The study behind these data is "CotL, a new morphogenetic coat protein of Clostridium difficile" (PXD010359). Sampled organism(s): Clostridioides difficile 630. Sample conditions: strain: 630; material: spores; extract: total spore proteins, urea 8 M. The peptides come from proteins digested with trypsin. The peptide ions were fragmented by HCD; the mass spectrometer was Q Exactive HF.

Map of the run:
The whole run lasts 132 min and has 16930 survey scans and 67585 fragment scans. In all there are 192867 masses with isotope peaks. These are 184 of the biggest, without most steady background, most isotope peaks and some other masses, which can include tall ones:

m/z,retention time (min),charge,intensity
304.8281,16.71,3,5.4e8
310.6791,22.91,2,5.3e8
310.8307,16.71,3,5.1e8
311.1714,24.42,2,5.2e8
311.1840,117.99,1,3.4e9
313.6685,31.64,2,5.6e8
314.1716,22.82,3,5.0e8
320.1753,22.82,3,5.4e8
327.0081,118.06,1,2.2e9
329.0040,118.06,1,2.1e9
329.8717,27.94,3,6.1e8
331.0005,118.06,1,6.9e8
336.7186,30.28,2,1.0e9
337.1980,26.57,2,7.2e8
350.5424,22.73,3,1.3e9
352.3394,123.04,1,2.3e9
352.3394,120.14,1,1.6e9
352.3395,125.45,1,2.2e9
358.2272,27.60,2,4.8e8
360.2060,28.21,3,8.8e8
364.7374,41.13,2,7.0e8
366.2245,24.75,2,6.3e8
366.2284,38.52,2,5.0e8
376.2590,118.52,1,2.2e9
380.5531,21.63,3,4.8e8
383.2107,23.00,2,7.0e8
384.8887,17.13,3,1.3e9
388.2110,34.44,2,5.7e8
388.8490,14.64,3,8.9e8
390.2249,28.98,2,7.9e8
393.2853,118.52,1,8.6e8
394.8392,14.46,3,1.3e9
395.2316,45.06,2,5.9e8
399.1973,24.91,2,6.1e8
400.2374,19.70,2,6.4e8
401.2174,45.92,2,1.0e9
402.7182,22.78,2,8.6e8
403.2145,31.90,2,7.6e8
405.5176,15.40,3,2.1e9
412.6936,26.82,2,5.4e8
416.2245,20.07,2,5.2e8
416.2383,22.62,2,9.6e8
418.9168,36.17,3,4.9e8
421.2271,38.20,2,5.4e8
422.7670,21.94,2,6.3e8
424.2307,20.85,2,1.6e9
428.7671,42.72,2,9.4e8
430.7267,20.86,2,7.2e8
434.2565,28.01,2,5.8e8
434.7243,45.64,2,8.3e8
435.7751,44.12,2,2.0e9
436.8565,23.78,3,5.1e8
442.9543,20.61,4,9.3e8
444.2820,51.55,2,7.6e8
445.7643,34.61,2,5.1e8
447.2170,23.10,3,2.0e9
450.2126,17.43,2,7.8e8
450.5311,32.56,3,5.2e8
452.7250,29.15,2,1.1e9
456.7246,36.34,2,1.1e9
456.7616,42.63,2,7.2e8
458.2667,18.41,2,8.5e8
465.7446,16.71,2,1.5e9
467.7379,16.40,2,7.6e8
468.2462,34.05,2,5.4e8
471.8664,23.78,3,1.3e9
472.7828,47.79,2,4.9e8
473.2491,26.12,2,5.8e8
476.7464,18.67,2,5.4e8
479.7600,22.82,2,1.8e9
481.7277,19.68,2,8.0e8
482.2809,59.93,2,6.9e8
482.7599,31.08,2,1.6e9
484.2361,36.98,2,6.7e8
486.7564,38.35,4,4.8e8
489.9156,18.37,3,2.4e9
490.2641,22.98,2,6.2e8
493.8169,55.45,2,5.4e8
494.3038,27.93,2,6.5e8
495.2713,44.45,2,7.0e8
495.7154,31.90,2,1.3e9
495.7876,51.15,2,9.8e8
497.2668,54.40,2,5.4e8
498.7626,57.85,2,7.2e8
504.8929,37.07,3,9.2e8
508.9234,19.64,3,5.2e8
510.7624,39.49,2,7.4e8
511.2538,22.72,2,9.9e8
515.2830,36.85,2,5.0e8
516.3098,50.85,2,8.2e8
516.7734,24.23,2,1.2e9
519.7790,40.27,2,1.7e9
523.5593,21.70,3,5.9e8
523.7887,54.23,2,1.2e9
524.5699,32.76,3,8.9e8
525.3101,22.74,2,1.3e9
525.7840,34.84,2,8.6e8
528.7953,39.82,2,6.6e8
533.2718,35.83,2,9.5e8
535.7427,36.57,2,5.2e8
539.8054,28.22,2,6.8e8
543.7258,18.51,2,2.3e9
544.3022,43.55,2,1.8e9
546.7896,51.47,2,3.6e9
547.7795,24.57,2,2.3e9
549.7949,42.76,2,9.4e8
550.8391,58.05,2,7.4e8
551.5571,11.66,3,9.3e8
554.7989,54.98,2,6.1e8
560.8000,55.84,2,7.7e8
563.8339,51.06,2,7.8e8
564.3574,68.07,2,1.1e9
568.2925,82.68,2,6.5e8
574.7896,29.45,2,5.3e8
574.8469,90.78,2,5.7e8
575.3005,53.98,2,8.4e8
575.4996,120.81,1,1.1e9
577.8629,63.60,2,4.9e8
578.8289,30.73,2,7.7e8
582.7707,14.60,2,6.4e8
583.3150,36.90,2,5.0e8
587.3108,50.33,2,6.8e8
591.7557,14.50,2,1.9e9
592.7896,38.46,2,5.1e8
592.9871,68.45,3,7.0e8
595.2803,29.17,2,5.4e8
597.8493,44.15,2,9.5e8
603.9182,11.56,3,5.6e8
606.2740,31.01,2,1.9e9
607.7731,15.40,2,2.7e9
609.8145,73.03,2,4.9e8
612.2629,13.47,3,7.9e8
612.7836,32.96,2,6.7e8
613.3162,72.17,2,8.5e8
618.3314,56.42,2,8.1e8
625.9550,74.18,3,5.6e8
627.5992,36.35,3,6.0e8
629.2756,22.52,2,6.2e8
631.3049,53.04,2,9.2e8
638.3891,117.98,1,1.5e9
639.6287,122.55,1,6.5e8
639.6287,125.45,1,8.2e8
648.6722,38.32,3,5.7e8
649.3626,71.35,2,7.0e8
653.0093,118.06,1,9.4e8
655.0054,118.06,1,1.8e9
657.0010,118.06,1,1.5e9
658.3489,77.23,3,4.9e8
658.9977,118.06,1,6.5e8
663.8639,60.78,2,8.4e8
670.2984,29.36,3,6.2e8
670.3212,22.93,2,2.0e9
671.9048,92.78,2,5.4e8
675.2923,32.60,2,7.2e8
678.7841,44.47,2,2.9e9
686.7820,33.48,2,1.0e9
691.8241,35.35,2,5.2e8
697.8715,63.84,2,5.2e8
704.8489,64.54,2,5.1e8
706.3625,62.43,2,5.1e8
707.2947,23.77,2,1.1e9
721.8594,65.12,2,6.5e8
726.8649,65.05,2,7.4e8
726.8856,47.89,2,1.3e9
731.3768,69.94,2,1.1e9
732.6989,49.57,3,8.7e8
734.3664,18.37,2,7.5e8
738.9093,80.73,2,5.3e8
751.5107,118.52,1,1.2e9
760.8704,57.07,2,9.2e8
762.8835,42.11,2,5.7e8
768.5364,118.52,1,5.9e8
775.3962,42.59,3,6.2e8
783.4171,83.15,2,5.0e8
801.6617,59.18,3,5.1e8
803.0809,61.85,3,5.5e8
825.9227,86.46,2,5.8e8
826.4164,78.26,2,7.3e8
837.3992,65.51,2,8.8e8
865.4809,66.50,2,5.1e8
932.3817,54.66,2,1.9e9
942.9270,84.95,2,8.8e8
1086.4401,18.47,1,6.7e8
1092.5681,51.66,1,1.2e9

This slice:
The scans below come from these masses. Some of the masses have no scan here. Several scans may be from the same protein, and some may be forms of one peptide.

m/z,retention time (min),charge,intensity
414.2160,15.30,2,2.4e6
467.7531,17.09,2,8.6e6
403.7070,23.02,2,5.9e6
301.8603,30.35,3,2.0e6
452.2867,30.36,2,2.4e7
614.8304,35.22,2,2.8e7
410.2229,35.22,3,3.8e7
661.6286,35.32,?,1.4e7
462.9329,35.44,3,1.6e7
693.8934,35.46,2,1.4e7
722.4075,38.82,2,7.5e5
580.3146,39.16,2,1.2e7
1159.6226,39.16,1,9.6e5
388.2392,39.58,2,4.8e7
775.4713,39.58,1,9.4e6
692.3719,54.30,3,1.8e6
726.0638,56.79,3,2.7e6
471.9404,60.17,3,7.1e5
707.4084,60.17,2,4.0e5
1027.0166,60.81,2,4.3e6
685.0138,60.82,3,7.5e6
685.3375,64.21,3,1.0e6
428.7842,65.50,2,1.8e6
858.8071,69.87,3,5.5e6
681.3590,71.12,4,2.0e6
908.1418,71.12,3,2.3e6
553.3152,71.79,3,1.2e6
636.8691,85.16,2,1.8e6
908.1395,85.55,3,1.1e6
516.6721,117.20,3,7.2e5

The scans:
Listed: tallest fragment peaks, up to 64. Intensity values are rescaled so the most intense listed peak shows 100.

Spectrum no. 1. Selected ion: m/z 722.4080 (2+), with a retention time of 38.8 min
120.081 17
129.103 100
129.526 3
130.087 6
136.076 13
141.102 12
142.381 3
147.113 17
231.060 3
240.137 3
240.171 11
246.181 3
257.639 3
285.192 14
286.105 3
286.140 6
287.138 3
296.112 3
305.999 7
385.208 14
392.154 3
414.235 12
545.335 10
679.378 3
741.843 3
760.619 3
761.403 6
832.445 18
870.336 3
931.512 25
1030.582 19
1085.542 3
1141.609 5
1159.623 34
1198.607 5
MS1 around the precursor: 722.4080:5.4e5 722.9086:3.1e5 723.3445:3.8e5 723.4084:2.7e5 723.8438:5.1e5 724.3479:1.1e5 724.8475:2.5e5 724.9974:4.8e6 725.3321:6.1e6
Candidates:
#1 [Carbamidomethyl]-VKEVVATDGEIVK (toss-up, 45%)
#2 VK[Carbamidomethyl]EVVATDGEIVK (long shot, 30%)
Source protein: Small ribosomal subunit protein bS6 (rpsF, Q181R5), if the peptide is right
Annotation, assuming the first: a1 129.103; y1-NH3 130.087; y1 147.113; y2 246.181; b2 285.192; b3 414.235; y5 545.335; y7 761.403; y8 832.445; y9 931.512; y10 1030.582; b10 1085.542; y11-H2O 1141.609; y11 1159.623

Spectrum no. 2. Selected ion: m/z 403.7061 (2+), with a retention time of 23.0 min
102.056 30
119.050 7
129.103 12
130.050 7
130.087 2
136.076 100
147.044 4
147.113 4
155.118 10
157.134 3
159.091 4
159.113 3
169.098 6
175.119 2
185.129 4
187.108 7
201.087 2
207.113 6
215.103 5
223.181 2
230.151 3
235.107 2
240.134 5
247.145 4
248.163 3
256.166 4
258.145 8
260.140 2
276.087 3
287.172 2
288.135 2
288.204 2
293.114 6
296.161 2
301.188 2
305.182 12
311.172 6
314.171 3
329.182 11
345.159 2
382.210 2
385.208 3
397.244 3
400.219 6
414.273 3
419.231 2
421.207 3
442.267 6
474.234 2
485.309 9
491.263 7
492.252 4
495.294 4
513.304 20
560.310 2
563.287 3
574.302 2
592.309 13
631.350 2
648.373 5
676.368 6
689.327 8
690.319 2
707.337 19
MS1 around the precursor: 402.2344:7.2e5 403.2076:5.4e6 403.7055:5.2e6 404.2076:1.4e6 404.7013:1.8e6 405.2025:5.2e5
Candidates:
#1 VDTWGTK (near certain, 98%)
Source protein: Small ribosomal subunit protein bS6 (rpsF, Q181R5)
Annotation: y1-H2O 129.103; y1-NH3 130.087; y1 147.113; immonium W 159.091; a2 187.108; b2 215.103; y2-H2O 230.151; y2 248.163; y3-H2O 287.172; y3 305.182; int TWG 345.159; y4-NH3 474.234; y4 491.263; y5-H2O 574.302; y5 592.309; y6-H2O 689.327; y6 707.337

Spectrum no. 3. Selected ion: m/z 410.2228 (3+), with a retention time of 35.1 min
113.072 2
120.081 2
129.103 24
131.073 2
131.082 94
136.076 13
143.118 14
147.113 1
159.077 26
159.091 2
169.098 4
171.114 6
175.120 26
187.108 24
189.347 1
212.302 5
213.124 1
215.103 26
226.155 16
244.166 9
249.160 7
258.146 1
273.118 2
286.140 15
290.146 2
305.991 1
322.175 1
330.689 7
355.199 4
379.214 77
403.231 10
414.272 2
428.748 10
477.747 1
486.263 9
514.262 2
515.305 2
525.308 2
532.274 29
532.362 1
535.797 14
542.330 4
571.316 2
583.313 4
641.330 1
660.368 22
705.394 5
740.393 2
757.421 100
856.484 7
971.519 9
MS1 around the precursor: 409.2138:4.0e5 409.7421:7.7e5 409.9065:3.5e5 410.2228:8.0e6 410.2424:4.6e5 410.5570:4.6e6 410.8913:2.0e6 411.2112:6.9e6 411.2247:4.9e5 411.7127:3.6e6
Candidates:
#1 SAVDVPKEIDR (near certain, 99%)
Source protein: Small ribosomal subunit protein bS6 (rpsF, Q181R5)
Annotation: a2 131.082; int AV-CO 143.118; b2 159.077; int AV 171.114; y1 175.120; int VD-CO 187.108; int VD 215.103; int PK 226.155; b3 258.146; y2-NH3 273.118; int AVD 286.140; y2 290.146; y5-NH3^2 322.175; y5^2 330.689; int PKE 355.199; y6^2 379.214; y3 403.231; y7^2 428.748; y8-NH3^2 477.747; y8^2 486.263; y4-H2O 514.262; y4 532.274; y9^2 535.797; y10^2 571.316; int PKEID 583.313; y5 660.368; y6-NH3 740.393; y6 757.421; y7 856.484; y8 971.519

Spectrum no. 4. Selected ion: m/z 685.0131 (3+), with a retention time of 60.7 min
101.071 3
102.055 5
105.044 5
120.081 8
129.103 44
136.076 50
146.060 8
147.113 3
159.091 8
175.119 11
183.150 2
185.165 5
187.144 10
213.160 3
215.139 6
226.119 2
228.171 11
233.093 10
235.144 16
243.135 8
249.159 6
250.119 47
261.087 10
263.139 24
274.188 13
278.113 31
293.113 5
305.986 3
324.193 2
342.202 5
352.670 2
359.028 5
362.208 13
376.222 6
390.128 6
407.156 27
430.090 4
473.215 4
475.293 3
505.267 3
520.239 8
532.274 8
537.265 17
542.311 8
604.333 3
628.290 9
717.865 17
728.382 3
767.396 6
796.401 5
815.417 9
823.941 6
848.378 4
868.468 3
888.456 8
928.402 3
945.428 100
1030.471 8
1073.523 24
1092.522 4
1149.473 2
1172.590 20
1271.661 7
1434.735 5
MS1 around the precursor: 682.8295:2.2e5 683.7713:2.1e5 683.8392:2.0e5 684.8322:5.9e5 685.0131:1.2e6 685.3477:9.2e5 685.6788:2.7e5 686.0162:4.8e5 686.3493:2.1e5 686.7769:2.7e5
Candidates:
#1 NYELVYVVKPNSDEEVR (near certain, 99%)
Source protein: Small ribosomal subunit protein bS6 (rpsF, Q181R5)
Annotation: immonium E 102.055; immonium Y 136.076; y1 175.119; int LV-CO 185.165; int LV 213.160; int EL-CO 215.139; int VK 228.171; int VY-CO 235.144; int EL 243.135; a2 250.119; b2-NH3 261.087; int VY 263.139; y2 274.188; b2 278.113; int YE 293.113; int ELV-H2O 324.193; int ELV 342.202; int VYV 362.208; int LVY 376.222; b3-NH3 390.128; b3 407.156; y8^2 473.215; int LVYV 475.293; int YELV 505.267; b4 520.239; y4 532.274; y9^2 537.265; y12^2 717.865; y13^2 767.396; y14^2 823.941; y7 848.378; y15^2 888.456; y8-NH3 928.402; y8 945.428; y9 1073.523; y10 1172.590; y11 1271.661; y12 1434.735

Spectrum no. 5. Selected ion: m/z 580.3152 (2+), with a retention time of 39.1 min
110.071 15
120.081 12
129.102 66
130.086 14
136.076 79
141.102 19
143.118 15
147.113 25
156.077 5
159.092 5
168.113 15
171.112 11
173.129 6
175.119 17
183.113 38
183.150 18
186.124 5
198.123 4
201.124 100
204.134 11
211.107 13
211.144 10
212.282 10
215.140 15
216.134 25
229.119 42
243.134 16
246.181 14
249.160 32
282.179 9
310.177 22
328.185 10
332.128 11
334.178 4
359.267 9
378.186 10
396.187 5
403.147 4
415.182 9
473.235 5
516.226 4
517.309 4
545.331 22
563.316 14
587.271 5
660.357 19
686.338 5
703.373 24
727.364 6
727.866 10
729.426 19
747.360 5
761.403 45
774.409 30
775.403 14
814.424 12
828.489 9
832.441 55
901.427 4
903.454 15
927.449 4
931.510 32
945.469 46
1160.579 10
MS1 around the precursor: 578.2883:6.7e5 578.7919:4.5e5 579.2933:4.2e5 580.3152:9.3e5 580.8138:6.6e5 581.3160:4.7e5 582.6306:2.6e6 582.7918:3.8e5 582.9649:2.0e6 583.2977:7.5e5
Candidates:
#1 EVVATDGEIVK (near certain, 99%)
Source protein: Small ribosomal subunit protein bS6 (rpsF, Q181R5)
Annotation: y1-H2O 129.102; y1-NH3 130.086; y1 147.113; a2 201.124; b2-H2O 211.107; b2 229.119; y2 246.181; b3-H2O 310.177; b3 328.185; y3 359.267; int TDGE 403.147; int DGEI 415.182; y5 545.331; y6 660.357; y7 761.403; y8-H2O 814.424; y8 832.441; y9 931.510

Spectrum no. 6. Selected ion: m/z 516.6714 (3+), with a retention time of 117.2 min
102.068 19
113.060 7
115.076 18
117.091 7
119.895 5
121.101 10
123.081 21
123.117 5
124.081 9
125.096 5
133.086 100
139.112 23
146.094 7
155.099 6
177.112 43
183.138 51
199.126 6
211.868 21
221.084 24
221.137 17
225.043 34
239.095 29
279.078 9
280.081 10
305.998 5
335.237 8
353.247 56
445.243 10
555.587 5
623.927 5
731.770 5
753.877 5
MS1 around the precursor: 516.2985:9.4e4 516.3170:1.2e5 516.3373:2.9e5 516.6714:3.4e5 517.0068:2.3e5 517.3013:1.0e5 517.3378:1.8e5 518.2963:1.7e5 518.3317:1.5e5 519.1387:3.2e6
Candidates: no peptide assigned

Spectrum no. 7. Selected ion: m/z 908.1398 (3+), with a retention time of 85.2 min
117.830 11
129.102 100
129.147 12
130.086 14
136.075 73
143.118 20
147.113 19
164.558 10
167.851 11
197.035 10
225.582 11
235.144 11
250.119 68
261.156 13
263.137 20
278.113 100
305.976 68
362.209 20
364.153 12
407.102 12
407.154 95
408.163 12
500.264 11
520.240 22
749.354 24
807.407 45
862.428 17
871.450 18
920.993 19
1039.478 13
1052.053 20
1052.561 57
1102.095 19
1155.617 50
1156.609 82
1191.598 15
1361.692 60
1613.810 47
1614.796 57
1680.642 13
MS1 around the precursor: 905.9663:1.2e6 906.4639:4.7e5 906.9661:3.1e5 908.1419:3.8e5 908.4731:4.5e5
Candidates:
#1 NYELVYVVKPNSDEEVREAILNK with an M+1 precursor (very likely, 90%)
Source protein: Small ribosomal subunit protein bS6 (rpsF, Q181R5)
Annotation: y1-H2O 129.102; y1-NH3 130.086; immonium Y 136.075; y1 147.113; int VY-CO 235.144; a2 250.119; y2 261.156; int VY 263.137; b2 278.113; int VYV 362.209; b3 407.154; b4 520.240; y14^2 807.407; y15^2 871.450; y16^2 920.993; y18^2 1052.053; y18^2 iso1 1052.561; y14 1613.810

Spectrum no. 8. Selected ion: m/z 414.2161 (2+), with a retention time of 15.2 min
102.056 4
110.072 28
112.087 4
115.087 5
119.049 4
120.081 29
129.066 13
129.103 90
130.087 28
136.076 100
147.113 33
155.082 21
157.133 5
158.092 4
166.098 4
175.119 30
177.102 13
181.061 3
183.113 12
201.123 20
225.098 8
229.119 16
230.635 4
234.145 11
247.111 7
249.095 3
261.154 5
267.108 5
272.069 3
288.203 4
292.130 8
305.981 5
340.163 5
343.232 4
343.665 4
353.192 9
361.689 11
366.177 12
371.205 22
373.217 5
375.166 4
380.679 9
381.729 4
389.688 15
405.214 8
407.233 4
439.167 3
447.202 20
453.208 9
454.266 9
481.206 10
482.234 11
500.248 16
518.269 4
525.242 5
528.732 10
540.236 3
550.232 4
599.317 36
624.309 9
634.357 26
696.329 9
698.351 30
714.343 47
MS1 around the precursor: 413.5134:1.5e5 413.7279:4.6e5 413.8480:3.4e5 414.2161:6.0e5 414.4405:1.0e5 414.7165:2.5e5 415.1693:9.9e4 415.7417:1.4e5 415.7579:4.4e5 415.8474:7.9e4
Candidates:
#1 LDVEHSK (near certain, 99%)
Source protein: Magnesium transporter MgtE (CD630_24360, Q182C2)
Annotation: immonium E 102.056; immonium H 110.072; y1-H2O 129.103; y1-NH3 130.087; y1 147.113; a2 201.123; b2 229.119; y2 234.145; y3-H2O 353.192; int VEH 366.177; y3 371.205; parent-H2O^2 405.214; int VEHS 453.208; int DVEH 481.206; y4-H2O 482.234; y4 500.248; y5 599.317; y6-H2O 696.329; y6 714.343

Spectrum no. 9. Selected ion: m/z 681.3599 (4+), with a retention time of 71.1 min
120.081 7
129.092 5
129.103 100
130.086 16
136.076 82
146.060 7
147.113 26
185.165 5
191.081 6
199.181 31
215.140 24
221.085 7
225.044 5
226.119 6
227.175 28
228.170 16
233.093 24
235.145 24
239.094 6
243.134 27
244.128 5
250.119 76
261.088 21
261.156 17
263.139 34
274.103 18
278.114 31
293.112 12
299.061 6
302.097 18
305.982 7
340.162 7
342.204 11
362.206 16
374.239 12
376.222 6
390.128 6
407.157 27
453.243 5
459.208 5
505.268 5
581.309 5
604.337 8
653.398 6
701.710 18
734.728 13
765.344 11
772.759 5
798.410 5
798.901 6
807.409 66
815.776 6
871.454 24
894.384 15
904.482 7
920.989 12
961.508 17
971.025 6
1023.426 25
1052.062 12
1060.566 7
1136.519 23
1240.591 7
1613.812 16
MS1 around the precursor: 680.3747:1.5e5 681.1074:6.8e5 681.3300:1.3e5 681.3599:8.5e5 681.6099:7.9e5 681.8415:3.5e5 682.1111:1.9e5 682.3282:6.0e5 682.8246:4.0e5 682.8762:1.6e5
Candidates:
#1 NYELVYVVKPNSDEEVREAILNK with an M+1 precursor (very likely, 90%)
Source protein: Small ribosomal subunit protein bS6 (rpsF, Q181R5)
Annotation: y1-H2O 129.103; y1-NH3 130.086; immonium Y 136.076; y1 147.113; int IL-CO 199.181; int EL-CO 215.140; int IL 227.175; int VK 228.170; int VY-CO 235.145; int EL 243.134; y2-NH3 244.128; a2 250.119; b2-NH3 261.088; y2 261.156; int VY 263.139; b2 278.114; int YE 293.112; int ELV 342.204; int VYV 362.206; y3 374.239; int LVY 376.222; b3-NH3 390.128; b3 407.157; int YELV 505.268; y15^3 581.309; y18^3 701.710; y19^3 734.728; b6-NH3 765.344; y14-H2O^2 798.410; y14-NH3^2 798.901; y14^2 807.409; y15^2 871.454; y16^2 920.989; y17-H2O^2 961.508; y18^2 1052.062; y14 1613.812

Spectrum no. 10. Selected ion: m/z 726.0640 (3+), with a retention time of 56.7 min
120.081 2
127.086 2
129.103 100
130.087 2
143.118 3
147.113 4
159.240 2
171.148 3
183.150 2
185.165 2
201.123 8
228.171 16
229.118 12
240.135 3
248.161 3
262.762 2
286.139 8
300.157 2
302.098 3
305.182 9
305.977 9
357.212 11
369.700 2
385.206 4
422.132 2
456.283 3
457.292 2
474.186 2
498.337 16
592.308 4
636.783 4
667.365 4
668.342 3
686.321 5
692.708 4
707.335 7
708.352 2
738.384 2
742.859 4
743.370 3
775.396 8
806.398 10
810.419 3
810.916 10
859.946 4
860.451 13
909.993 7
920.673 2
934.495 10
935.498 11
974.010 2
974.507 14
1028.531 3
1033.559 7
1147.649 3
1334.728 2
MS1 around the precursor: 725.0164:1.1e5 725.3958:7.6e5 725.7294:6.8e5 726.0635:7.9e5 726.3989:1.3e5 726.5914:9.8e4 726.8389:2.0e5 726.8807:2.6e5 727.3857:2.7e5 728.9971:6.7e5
Candidates:
#1 VKEVVATDGEIVKVDTWGTK with an M+2 precursor (near certain, 99%)
Source protein: Small ribosomal subunit protein bS6 (rpsF, Q181R5)
Annotation: y1-H2O 129.103; y1-NH3 130.087; y1 147.113; b2 228.171; y2 248.161; int GEI 300.157; int DGE 302.098; y3 305.182; b3 357.212; b4 456.283; y5 592.308; y6 707.335; y7 806.398; y15^2 810.419; y15^2 iso1 810.916; y16^2 859.946; y16^2 iso1 860.451; y8 934.495; b17^2 935.498; y18^2 974.010; y18^2 iso1 974.507; b10 1028.531; y9 1033.559

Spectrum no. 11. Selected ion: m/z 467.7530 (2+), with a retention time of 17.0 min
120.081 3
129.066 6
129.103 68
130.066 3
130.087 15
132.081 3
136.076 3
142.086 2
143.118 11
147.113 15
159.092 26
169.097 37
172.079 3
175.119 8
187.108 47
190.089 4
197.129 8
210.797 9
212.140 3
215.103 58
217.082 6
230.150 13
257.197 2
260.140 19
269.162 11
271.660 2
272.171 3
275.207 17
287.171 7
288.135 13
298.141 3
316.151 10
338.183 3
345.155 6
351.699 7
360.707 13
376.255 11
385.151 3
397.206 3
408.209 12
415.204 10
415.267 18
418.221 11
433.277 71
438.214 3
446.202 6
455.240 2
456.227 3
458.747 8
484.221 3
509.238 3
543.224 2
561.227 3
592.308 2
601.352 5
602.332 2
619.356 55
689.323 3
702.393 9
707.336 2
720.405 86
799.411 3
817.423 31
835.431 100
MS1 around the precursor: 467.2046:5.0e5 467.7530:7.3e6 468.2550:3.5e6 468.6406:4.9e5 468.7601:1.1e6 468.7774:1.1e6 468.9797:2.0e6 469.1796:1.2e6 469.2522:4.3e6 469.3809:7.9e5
Relative to scan 2, this peptide measures about 128.09 Da heavier. Recurring here: that scan's b2 and y1. Shifted by that mass: that scan's y2 to 376.255 (y3 here), y3 to 433.277 (y4 here), y4 to 619.356 (y5 here), y5 to 720.405 (y6 here), y6 to 835.431 (y7 here).
Candidates:
#1 VDTWGTKK (near certain, 99%)
Source protein: Small ribosomal subunit protein bS6 (rpsF, Q181R5)
Annotation: y1-H2O 129.103; y1-NH3 130.087; y1 147.113; immonium W 159.092; a2 187.108; int TK-H2O 212.140; b2 215.103; int DT 217.082; int TK 230.150; y2-H2O 257.197; int TW-CO 260.140; int GTK-H2O 269.162; y2 275.207; int GTK 287.171; int TW 288.135; b3-H2O 298.141; b3 316.151; int TWG 345.155; y6-H2O^2 351.699; y6^2 360.707; y3 376.255; y4-H2O 415.267; y7^2 418.221; y4 433.277; int TWGT 446.202; parent-H2O^2 458.747; b4-H2O 484.221; y5-H2O 601.352; y5-NH3 602.332; y5 619.356; y6-H2O 702.393; y6 720.405; y7-H2O 817.423; y7 835.431

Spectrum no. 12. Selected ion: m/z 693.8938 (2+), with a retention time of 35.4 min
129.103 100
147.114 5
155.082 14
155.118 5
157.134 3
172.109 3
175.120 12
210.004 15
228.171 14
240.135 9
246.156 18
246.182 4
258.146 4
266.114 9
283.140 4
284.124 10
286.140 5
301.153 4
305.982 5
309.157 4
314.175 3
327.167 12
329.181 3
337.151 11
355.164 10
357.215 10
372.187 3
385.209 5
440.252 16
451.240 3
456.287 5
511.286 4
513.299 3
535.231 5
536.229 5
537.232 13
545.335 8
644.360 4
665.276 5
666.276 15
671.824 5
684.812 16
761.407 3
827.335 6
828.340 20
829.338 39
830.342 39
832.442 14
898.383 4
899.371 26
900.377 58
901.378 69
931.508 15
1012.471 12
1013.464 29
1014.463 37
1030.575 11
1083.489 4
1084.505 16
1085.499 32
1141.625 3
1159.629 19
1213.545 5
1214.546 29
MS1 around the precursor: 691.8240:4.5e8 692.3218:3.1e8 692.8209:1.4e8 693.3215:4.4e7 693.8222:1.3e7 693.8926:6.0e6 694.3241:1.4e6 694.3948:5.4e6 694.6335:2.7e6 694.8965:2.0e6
Against scan 5, the neutral mass is about 227.16 Da heavier. Shared peaks include scan 5's y1, y2, y5, y7, y8 and y9. Shifted by that mass: scan 5's b2 to 456.287 (b4 here).
Candidates:
#1 VKEVVATDGEIVK (very likely, 90%)
Source protein: Small ribosomal subunit protein bS6 (rpsF, Q181R5)
Annotation: y1-H2O 129.103; y1 147.114; b2 228.171; y2 246.182; b3 357.215; b4 456.287; y5 545.335; y12^2 644.360; y7 761.407; y8 832.442; y9 931.508; y10 1030.575; b11 1141.625; y11 1159.629

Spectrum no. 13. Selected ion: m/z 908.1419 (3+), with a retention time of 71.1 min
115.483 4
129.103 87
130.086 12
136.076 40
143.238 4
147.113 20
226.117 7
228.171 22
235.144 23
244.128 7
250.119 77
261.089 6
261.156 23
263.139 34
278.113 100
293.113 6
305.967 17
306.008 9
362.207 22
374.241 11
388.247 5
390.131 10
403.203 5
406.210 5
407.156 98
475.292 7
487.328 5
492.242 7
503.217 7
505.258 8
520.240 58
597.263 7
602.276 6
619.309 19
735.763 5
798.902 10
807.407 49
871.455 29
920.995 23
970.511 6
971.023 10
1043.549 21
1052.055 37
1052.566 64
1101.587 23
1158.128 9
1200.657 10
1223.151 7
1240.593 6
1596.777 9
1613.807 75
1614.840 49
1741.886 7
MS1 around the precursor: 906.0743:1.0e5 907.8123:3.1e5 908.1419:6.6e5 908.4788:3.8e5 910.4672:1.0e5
Candidates:
#1 NYELVYVVKPNSDEEVREAILNK with an M+1 precursor (near certain, 99%)
Source protein: Small ribosomal subunit protein bS6 (rpsF, Q181R5)
Annotation: y1-H2O 129.103; y1-NH3 130.086; immonium Y 136.076; y1 147.113; int VK 228.171; int VY-CO 235.144; y2-NH3 244.128; a2 250.119; b2-NH3 261.089; y2 261.156; int VY 263.139; b2 278.113; int YE 293.113; int VYV 362.207; y3 374.241; b3-NH3 390.131; b3 407.156; int LVYV 475.292; y4 487.328; a4 492.242; b4-NH3 503.217; b4 520.240; b5-NH3 602.276; b5 619.309; y14-NH3^2 798.902; y14^2 807.407; y15^2 871.455; y16^2 920.995; y17^2 970.511; y18-NH3^2 1043.549; y18^2 1052.055; y18^2 iso1 1052.566; y19^2 1101.587; y20^2 1158.128; y10 1200.657; y14-NH3 1596.777; y14 1613.807; y15 1741.886

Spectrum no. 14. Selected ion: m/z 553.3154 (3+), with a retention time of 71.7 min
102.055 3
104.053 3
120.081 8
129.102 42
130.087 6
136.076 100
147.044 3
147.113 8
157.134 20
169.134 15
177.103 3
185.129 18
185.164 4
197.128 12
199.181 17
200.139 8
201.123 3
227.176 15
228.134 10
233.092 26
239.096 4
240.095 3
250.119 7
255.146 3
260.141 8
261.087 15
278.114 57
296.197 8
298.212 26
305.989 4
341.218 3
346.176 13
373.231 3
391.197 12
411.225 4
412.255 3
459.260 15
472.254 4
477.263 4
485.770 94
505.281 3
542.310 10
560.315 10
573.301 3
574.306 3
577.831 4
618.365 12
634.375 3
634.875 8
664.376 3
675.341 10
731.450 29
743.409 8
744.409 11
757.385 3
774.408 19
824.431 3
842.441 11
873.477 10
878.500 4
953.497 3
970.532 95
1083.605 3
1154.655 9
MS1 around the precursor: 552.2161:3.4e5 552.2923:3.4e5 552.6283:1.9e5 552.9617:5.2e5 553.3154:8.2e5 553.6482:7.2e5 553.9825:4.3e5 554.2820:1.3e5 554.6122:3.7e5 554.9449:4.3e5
Candidates:
#1 YNLIAIPVVDRQEK (near certain, 99%)
Source protein: Magnesium transporter MgtE (CD630_24360, Q182C2)
Annotation: immonium E 102.055; y1-H2O 129.102; y1-NH3 130.087; immonium Y 136.076; y1 147.113; int IA-CO 157.134; int PV-CO 169.134; int IA 185.129; int PV 197.128; int LI-CO 199.181; int NL-CO 200.139; int LI 227.176; int NL 228.134; a2 250.119; b2-NH3 261.087; b2 278.114; int PVV 296.197; int LIA 298.212; int NLI 341.218; b3 391.197; int PVVD 411.225; int NLIA 412.255; y8^2 485.770; y9^2 542.310; y4 560.315; y10^2 577.831; y11^2 634.375; y5 675.341; y6-NH3 757.385; y6 774.408; y7 873.477; y8-NH3 953.497; y8 970.532; y9 1083.605; y10 1154.655

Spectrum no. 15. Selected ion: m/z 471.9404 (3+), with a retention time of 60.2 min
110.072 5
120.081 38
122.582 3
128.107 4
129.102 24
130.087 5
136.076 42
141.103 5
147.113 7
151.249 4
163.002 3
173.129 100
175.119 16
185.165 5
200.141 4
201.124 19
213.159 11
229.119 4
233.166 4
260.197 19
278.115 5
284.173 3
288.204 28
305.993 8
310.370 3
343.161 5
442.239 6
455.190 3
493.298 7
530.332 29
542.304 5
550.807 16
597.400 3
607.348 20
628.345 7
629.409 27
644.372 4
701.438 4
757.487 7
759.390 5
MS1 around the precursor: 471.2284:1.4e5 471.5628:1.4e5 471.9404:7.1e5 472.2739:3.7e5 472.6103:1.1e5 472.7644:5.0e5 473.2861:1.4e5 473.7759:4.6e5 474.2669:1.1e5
Candidates:
#1 SLIDNNKVLELR (near certain, 99%)
Source protein: Magnesium transporter MgtE (CD630_24360, Q182C2)
Annotation: a2 173.129; y1 175.119; int VL-CO 185.165; b2 201.124; int VL 213.159; int ID 229.119; y2 288.204; int IDN 343.161; y8^2 493.298; y4 530.332; y9^2 550.807; y10^2 607.348; y5 629.409; y6 757.487

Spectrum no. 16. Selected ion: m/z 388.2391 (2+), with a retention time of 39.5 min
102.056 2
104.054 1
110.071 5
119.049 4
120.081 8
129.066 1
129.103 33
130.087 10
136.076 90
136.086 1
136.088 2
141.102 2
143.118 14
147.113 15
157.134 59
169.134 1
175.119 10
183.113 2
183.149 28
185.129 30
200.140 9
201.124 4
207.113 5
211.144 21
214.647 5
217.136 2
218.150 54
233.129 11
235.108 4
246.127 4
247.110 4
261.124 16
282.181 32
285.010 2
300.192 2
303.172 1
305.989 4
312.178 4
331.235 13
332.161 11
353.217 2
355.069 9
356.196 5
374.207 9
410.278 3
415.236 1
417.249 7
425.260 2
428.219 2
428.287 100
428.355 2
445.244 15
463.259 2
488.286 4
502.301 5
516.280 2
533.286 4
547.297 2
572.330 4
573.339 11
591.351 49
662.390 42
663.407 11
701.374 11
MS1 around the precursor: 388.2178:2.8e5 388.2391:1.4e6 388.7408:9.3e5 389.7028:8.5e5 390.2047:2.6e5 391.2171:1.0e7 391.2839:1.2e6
Candidates:
#1 LAYPIAK (near certain, 99%)
Source protein: Small ribosomal subunit protein bS6 (rpsF, Q181R5)
Annotation: y1-H2O 129.103; y1-NH3 130.087; immonium Y 136.076; y1 147.113; a2 157.134; int PI-CO 183.149; b2 185.129; y2-H2O 200.140; y2-NH3 201.124; int AY-CO 207.113; int PI 211.144; y4^2 214.647; y2 218.150; int YP-CO 233.129; int AY 235.108; int YP 261.124; int PIA 282.181; y3 331.235; int AYP 332.161; int YPI 374.207; y4-H2O 410.278; a4 417.249; y4 428.287; b4 445.244; y5 591.351; y6 662.390

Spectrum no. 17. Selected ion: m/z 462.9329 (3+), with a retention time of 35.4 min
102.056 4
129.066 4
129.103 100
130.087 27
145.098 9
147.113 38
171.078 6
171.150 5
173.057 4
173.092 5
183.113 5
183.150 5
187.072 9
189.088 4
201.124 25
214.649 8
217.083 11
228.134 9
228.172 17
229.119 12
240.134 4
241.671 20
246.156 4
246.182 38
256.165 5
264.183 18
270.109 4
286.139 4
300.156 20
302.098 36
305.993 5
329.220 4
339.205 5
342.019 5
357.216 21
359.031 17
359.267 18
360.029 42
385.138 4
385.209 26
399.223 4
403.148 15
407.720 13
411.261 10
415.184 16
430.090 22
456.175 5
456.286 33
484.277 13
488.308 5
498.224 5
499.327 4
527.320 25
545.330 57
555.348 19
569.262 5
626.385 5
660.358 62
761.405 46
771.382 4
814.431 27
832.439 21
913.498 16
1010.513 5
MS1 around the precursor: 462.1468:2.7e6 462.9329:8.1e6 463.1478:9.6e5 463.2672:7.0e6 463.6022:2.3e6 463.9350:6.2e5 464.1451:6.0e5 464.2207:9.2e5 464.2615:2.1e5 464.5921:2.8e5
The same neutral mass as scan 12, in a different charge state and at about the same time. The peaks in common include scan 12's b2, b3, b4, y1, y2, y5, y7 and y8.
Candidates:
#1 VKEVVATDGEIVK (near certain, 99%)
Source protein: Small ribosomal subunit protein bS6 (rpsF, Q181R5)
Annotation: immonium E 102.056; y1-H2O 129.103; y1-NH3 130.087; int AT-CO 145.098; y1 147.113; int DG 173.057; int AT 173.092; int GE 187.072; int TD-CO 189.088; int EV-CO 201.124; int TD 217.083; b2 228.172; int EV 229.119; y2 246.182; int GEI 300.156; int DGE 302.098; a3 329.220; b3-H2O 339.205; b3 357.216; y3 359.267; int EVVA 399.223; int TDGE 403.148; y8-H2O^2 407.720; int DGEI 415.184; b4 456.286; y4 488.308; y5-H2O 527.320; y5 545.330; b5 555.348; b6 626.385; y6 660.358; y7 761.405; y8-H2O 814.431; y8 832.439; y9-H2O 913.498; b10-H2O 1010.513

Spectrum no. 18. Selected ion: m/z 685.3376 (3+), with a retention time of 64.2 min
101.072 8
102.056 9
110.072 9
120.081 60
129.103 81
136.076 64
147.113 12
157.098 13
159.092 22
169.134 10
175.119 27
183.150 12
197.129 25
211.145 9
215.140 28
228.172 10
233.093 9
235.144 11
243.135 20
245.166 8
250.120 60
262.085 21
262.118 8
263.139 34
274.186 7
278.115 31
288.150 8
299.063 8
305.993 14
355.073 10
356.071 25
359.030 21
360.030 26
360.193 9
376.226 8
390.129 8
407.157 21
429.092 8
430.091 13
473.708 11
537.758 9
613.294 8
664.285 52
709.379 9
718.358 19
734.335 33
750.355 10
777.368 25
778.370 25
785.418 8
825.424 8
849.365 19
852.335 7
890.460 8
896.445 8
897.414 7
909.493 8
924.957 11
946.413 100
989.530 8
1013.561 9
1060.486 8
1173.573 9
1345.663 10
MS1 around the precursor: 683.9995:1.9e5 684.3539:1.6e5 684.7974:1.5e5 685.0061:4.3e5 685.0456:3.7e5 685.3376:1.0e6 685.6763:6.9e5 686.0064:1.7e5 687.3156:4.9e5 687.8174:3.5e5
Relative to scan 4, this peptide measures about 0.97 Da heavier. Shared peaks include that scan's b2, b3, y1 and y2. Shifted by that mass, divided by the ion's charge: scan 4's y7 to 849.365, y8 to 946.413, y8^2 to 473.708, y9^2 to 537.758, y10 to 1173.573.
Candidates:
#1 NYELVYVVKPN[Deamidated]SDEEVR (near certain, 99%)
Source protein: Small ribosomal subunit protein bS6 (rpsF, Q181R5)
Annotation: immonium E 102.056; immonium Y 136.076; y1 175.119; a2 250.120; y2 274.186; b2 278.115; int LVY 376.226; b3-NH3 390.129; b3 407.157; y8^2 473.708; y9^2 537.758; y12^2 718.358; y6 734.335; y7 849.365; y8 946.413; y10 1173.573

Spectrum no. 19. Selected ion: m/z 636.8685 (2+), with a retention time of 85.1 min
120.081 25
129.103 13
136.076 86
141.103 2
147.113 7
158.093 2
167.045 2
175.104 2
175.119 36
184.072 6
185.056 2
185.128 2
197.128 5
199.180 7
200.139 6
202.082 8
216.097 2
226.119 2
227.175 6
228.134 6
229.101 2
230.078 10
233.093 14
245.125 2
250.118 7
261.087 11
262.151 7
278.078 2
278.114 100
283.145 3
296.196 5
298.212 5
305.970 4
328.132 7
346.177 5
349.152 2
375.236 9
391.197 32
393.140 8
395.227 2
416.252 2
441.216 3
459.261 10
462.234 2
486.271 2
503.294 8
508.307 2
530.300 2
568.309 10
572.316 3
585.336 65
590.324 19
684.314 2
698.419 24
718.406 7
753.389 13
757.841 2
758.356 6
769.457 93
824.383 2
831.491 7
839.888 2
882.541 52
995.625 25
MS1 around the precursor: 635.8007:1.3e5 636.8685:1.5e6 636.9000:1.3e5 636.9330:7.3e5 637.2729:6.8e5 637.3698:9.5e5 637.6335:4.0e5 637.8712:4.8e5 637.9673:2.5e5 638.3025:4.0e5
Relative to scan 14, the neutral mass is about 385.20 Da lighter. Shared peaks include scan 14's b2 and b3. Shifted by that mass: that scan's y4 to 175.119 (y1 here), y8 to 585.336 (y5 here), y9 to 698.419 (y6 here), y10 to 769.457 (y7 here).
Candidates:
#1 YNLIAIPVVDR (near certain, 99%)
Source protein: Magnesium transporter MgtE (CD630_24360, Q182C2)
Annotation: immonium Y 136.076; y1-NH3 158.093; y1 175.119; int IA 185.128; int PV 197.128; int LI-CO 199.180; int NL-CO 200.139; int LI 227.175; int NL 228.134; a2 250.118; b2-NH3 261.087; b2 278.114; int PVV 296.196; int LIA 298.212; b3 391.197; b4-H2O 486.271; y5-NH3 568.309; y5 585.336; y6 698.419; y7 769.457; y8 882.541; y9 995.625

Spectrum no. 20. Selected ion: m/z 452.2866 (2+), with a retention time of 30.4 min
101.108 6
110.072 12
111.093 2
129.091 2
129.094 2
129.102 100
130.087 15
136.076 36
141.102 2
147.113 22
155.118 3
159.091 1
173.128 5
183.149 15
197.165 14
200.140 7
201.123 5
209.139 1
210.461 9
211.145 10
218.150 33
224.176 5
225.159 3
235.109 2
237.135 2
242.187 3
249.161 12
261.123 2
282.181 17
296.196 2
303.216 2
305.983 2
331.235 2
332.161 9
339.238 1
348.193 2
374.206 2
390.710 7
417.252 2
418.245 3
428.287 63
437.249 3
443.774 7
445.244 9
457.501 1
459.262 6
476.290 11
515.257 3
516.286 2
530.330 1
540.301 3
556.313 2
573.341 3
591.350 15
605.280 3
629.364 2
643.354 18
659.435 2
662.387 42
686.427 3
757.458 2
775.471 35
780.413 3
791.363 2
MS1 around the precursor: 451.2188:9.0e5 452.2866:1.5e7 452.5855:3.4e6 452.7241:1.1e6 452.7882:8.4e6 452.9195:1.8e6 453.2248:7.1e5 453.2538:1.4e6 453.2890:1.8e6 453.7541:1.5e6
Relative to scan 16, this peptide measures about 128.10 Da heavier. Recurring here: scan 16's y1, y2, y3, y4, y5 and y6. Shifted by that mass: scan 16's b4 to 573.341 (b5 here).
Candidates:
#1 KLAYPIAK (near certain, 99%)
Source protein: Small ribosomal subunit protein bS6 (rpsF, Q181R5)
Annotation: a1 101.108; y1-H2O 129.102; y1-NH3 130.087; immonium Y 136.076; y1 147.113; int PI-CO 183.149; y2-H2O 200.140; y2-NH3 201.123; int PI 211.145; y2 218.150; b2-H2O 224.176; b2-NH3 225.159; int AY 235.109; b2 242.187; int YP 261.123; int PIA 282.181; b3-NH3 296.196; y3 331.235; int AYP 332.161; int LAY 348.193; int YPI 374.206; y4 428.287; parent-NH3^2 443.774; int LAYP 445.244; b4-NH3 459.262; b4 476.290; b5-NH3 556.313; b5 573.341; y5 591.350; y6 662.387; b6 686.427; b7 757.458; y7 775.471

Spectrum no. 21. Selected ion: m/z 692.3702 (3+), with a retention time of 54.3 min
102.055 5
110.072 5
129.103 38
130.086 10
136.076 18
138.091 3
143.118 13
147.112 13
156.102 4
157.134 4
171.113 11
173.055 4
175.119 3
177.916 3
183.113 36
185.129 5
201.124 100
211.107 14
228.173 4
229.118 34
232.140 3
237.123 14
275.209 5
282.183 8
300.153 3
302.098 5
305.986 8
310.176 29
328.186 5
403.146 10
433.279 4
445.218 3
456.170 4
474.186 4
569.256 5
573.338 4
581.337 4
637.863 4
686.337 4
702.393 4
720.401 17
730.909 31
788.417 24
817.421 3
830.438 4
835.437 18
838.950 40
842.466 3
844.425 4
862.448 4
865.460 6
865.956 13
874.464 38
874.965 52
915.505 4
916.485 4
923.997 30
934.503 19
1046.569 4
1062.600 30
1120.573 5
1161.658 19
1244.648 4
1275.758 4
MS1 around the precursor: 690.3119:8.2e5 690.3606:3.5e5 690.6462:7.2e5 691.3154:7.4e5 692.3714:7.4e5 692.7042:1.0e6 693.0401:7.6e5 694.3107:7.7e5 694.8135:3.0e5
Relative to scan 5, this peptide measures about 915.47 Da heavier. Recurring here: that scan's b2, b3 and y1. Shifted by that mass: scan 5's y2 to 1161.658 (y10 here).
Candidates:
#1 EVVATDGEIVKVDTWGTKK (near certain, 99%)
Source protein: Small ribosomal subunit protein bS6 (rpsF, Q181R5)
Annotation: a1 102.055; y1-H2O 129.103; y1-NH3 130.086; int VA-CO 143.118; y1 147.112; int VA 171.113; int DG 173.055; a2 201.124; b2-H2O 211.107; int VK 228.173; b2 229.118; y2 275.209; int GEI 300.153; int DGE 302.098; y5^2 310.176; b3 328.186; int TDGE 403.146; y4 433.279; y10^2 581.337; y12^2 702.393; y6 720.401; y13^2 730.909; y14^2 788.417; y7-H2O 817.421; y15-NH3^2 830.438; y7 835.437; y15^2 838.950; y16-H2O^2 865.460; y16-NH3^2 865.956; y16^2 874.464; y16^2 iso1 874.965; y8-H2O 916.485; y17^2 923.997; y8 934.503; y9 1062.600; y10 1161.658

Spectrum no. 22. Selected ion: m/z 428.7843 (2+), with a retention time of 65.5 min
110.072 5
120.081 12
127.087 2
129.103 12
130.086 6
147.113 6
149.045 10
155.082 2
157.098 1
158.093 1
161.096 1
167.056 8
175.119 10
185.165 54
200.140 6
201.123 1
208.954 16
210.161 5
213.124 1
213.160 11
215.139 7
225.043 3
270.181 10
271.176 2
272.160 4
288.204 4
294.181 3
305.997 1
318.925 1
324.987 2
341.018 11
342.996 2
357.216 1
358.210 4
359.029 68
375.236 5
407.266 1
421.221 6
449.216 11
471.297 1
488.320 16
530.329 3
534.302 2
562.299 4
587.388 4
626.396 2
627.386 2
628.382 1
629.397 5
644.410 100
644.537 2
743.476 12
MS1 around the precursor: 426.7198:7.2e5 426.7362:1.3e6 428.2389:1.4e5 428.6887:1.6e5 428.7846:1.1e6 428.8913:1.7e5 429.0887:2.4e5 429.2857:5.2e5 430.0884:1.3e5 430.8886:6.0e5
Candidates:
#1 LVGVLSLR (near certain, 99%)
Source protein: Magnesium transporter MgtE (CD630_24360, Q182C2)
Annotation: int VG-CO 129.103; int VG 157.098; y1-NH3 158.093; y1 175.119; a2 185.165; int LS 201.123; b2 213.160; b3 270.181; y2-NH3 271.176; y2 288.204; int GVLS 357.216; y3-NH3 358.210; y3 375.236; y4-NH3 471.297; y4 488.320; y5 587.388; y6-H2O 626.396; y6-NH3 627.386; y6 644.410; y7 743.476

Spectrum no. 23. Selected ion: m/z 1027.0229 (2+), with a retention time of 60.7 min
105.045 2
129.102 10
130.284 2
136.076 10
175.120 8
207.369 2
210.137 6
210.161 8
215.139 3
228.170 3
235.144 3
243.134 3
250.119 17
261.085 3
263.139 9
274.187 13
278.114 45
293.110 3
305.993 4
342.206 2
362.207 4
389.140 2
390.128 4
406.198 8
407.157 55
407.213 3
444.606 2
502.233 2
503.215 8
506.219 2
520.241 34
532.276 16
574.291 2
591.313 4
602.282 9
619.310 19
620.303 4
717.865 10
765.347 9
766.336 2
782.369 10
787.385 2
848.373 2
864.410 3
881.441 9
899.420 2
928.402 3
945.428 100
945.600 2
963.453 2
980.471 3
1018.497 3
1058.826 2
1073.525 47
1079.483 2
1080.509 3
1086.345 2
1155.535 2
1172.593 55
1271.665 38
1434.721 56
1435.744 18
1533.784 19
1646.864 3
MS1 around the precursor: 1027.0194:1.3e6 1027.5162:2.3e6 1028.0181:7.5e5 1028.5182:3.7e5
The same neutral mass as scan 4, in a different charge state and at about the same time. Shared peaks include scan 4's y4, y7, y8, y9, y10, y11, y12 and y12^2.
Candidates:
#1 NYELVYVVKPNSDEEVR (very likely, 90%)
Source protein: Small ribosomal subunit protein bS6 (rpsF, Q181R5)
Annotation: immonium Y 136.076; y1 175.120; int EL-CO 215.139; int VK 228.170; int VY-CO 235.144; int EL 243.134; a2 250.119; b2-NH3 261.085; int VY 263.139; y2 274.187; b2 278.114; int ELV 342.206; int VYV 362.207; b3-NH3 390.128; int YEL 406.198; b3 407.157; b4-H2O 502.233; b4-NH3 503.215; b4 520.241; y4 532.276; a5 591.313; b5-NH3 602.282; b5 619.310; y12^2 717.865; b6-NH3 765.347; b6 782.369; y7 848.373; b7-NH3 864.410; b7 881.441; y8-NH3 928.402; y8 945.428; parent-NH3^2 1018.497; y9 1073.525; y10 1172.593; y11 1271.665; y12 1434.721; y13 1533.784; y14 1646.864

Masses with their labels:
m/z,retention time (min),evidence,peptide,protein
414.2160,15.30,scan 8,LDVEHSK,Magnesium transporter MgtE (Q182C2)
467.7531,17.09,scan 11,VDTWGTKK,rpsF
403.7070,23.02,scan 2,VDTWGTK,rpsF
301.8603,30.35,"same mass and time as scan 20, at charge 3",KLAYPIAK,rpsF
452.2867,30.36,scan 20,KLAYPIAK,rpsF
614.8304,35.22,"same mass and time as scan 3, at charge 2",SAVDVPKEIDR,rpsF
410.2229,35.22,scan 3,SAVDVPKEIDR,rpsF
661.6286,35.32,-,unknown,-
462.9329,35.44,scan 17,VKEVVATDGEIVK,rpsF
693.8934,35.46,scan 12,VKEVVATDGEIVK,rpsF
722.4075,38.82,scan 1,[Carbamidomethyl]-VKEVVATDGEIVK (only a guess),"rpsF, if the peptide is right"
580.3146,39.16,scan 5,EVVATDGEIVK,rpsF
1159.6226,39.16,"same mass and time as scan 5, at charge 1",EVVATDGEIVK,rpsF
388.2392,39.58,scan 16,LAYPIAK,rpsF
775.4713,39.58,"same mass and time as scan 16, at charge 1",LAYPIAK,rpsF
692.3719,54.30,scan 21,EVVATDGEIVKVDTWGTKK,rpsF
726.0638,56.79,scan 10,VKEVVATDGEIVKVDTWGTK with an M+2 precursor,rpsF
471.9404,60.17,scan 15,SLIDNNKVLELR,Magnesium transporter MgtE (Q182C2)
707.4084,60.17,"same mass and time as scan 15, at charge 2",SLIDNNKVLELR,Magnesium transporter MgtE (Q182C2)
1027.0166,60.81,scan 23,NYELVYVVKPNSDEEVR,rpsF
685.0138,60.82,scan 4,NYELVYVVKPNSDEEVR,rpsF
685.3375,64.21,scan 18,NYELVYVVKPN[Deamidated]SDEEVR,rpsF
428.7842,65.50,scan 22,LVGVLSLR,Magnesium transporter MgtE (Q182C2)
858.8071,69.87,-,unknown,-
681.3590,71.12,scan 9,NYELVYVVKPNSDEEVREAILNK with an M+1 precursor,rpsF
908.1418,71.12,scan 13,NYELVYVVKPNSDEEVREAILNK with an M+1 precursor,rpsF
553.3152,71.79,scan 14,YNLIAIPVVDRQEK,Magnesium transporter MgtE (Q182C2)
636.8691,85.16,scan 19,YNLIAIPVVDR,Magnesium transporter MgtE (Q182C2)
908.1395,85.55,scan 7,NYELVYVVKPNSDEEVREAILNK with an M+1 precursor,rpsF
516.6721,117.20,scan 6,unknown,-

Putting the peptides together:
- Scans 2, 3, 4, 5, 7, 9, 10, 11, 12, 13, 16, 17, 18, 20, 21 and 23: 11 peptides of Small ribosomal subunit protein bS6 (rpsF, Q181R5). These scans cover residues 3-53 and 66-76 of its 92 residues. Scan 1 may belong here too.
- Scans 8, 14, 15, 19 and 22: 5 peptides of Magnesium transporter MgtE (CD630_24360, Q182C2). These scans cover residues 20-31, 85-91, 186-193 and 231-244 of its 462 residues.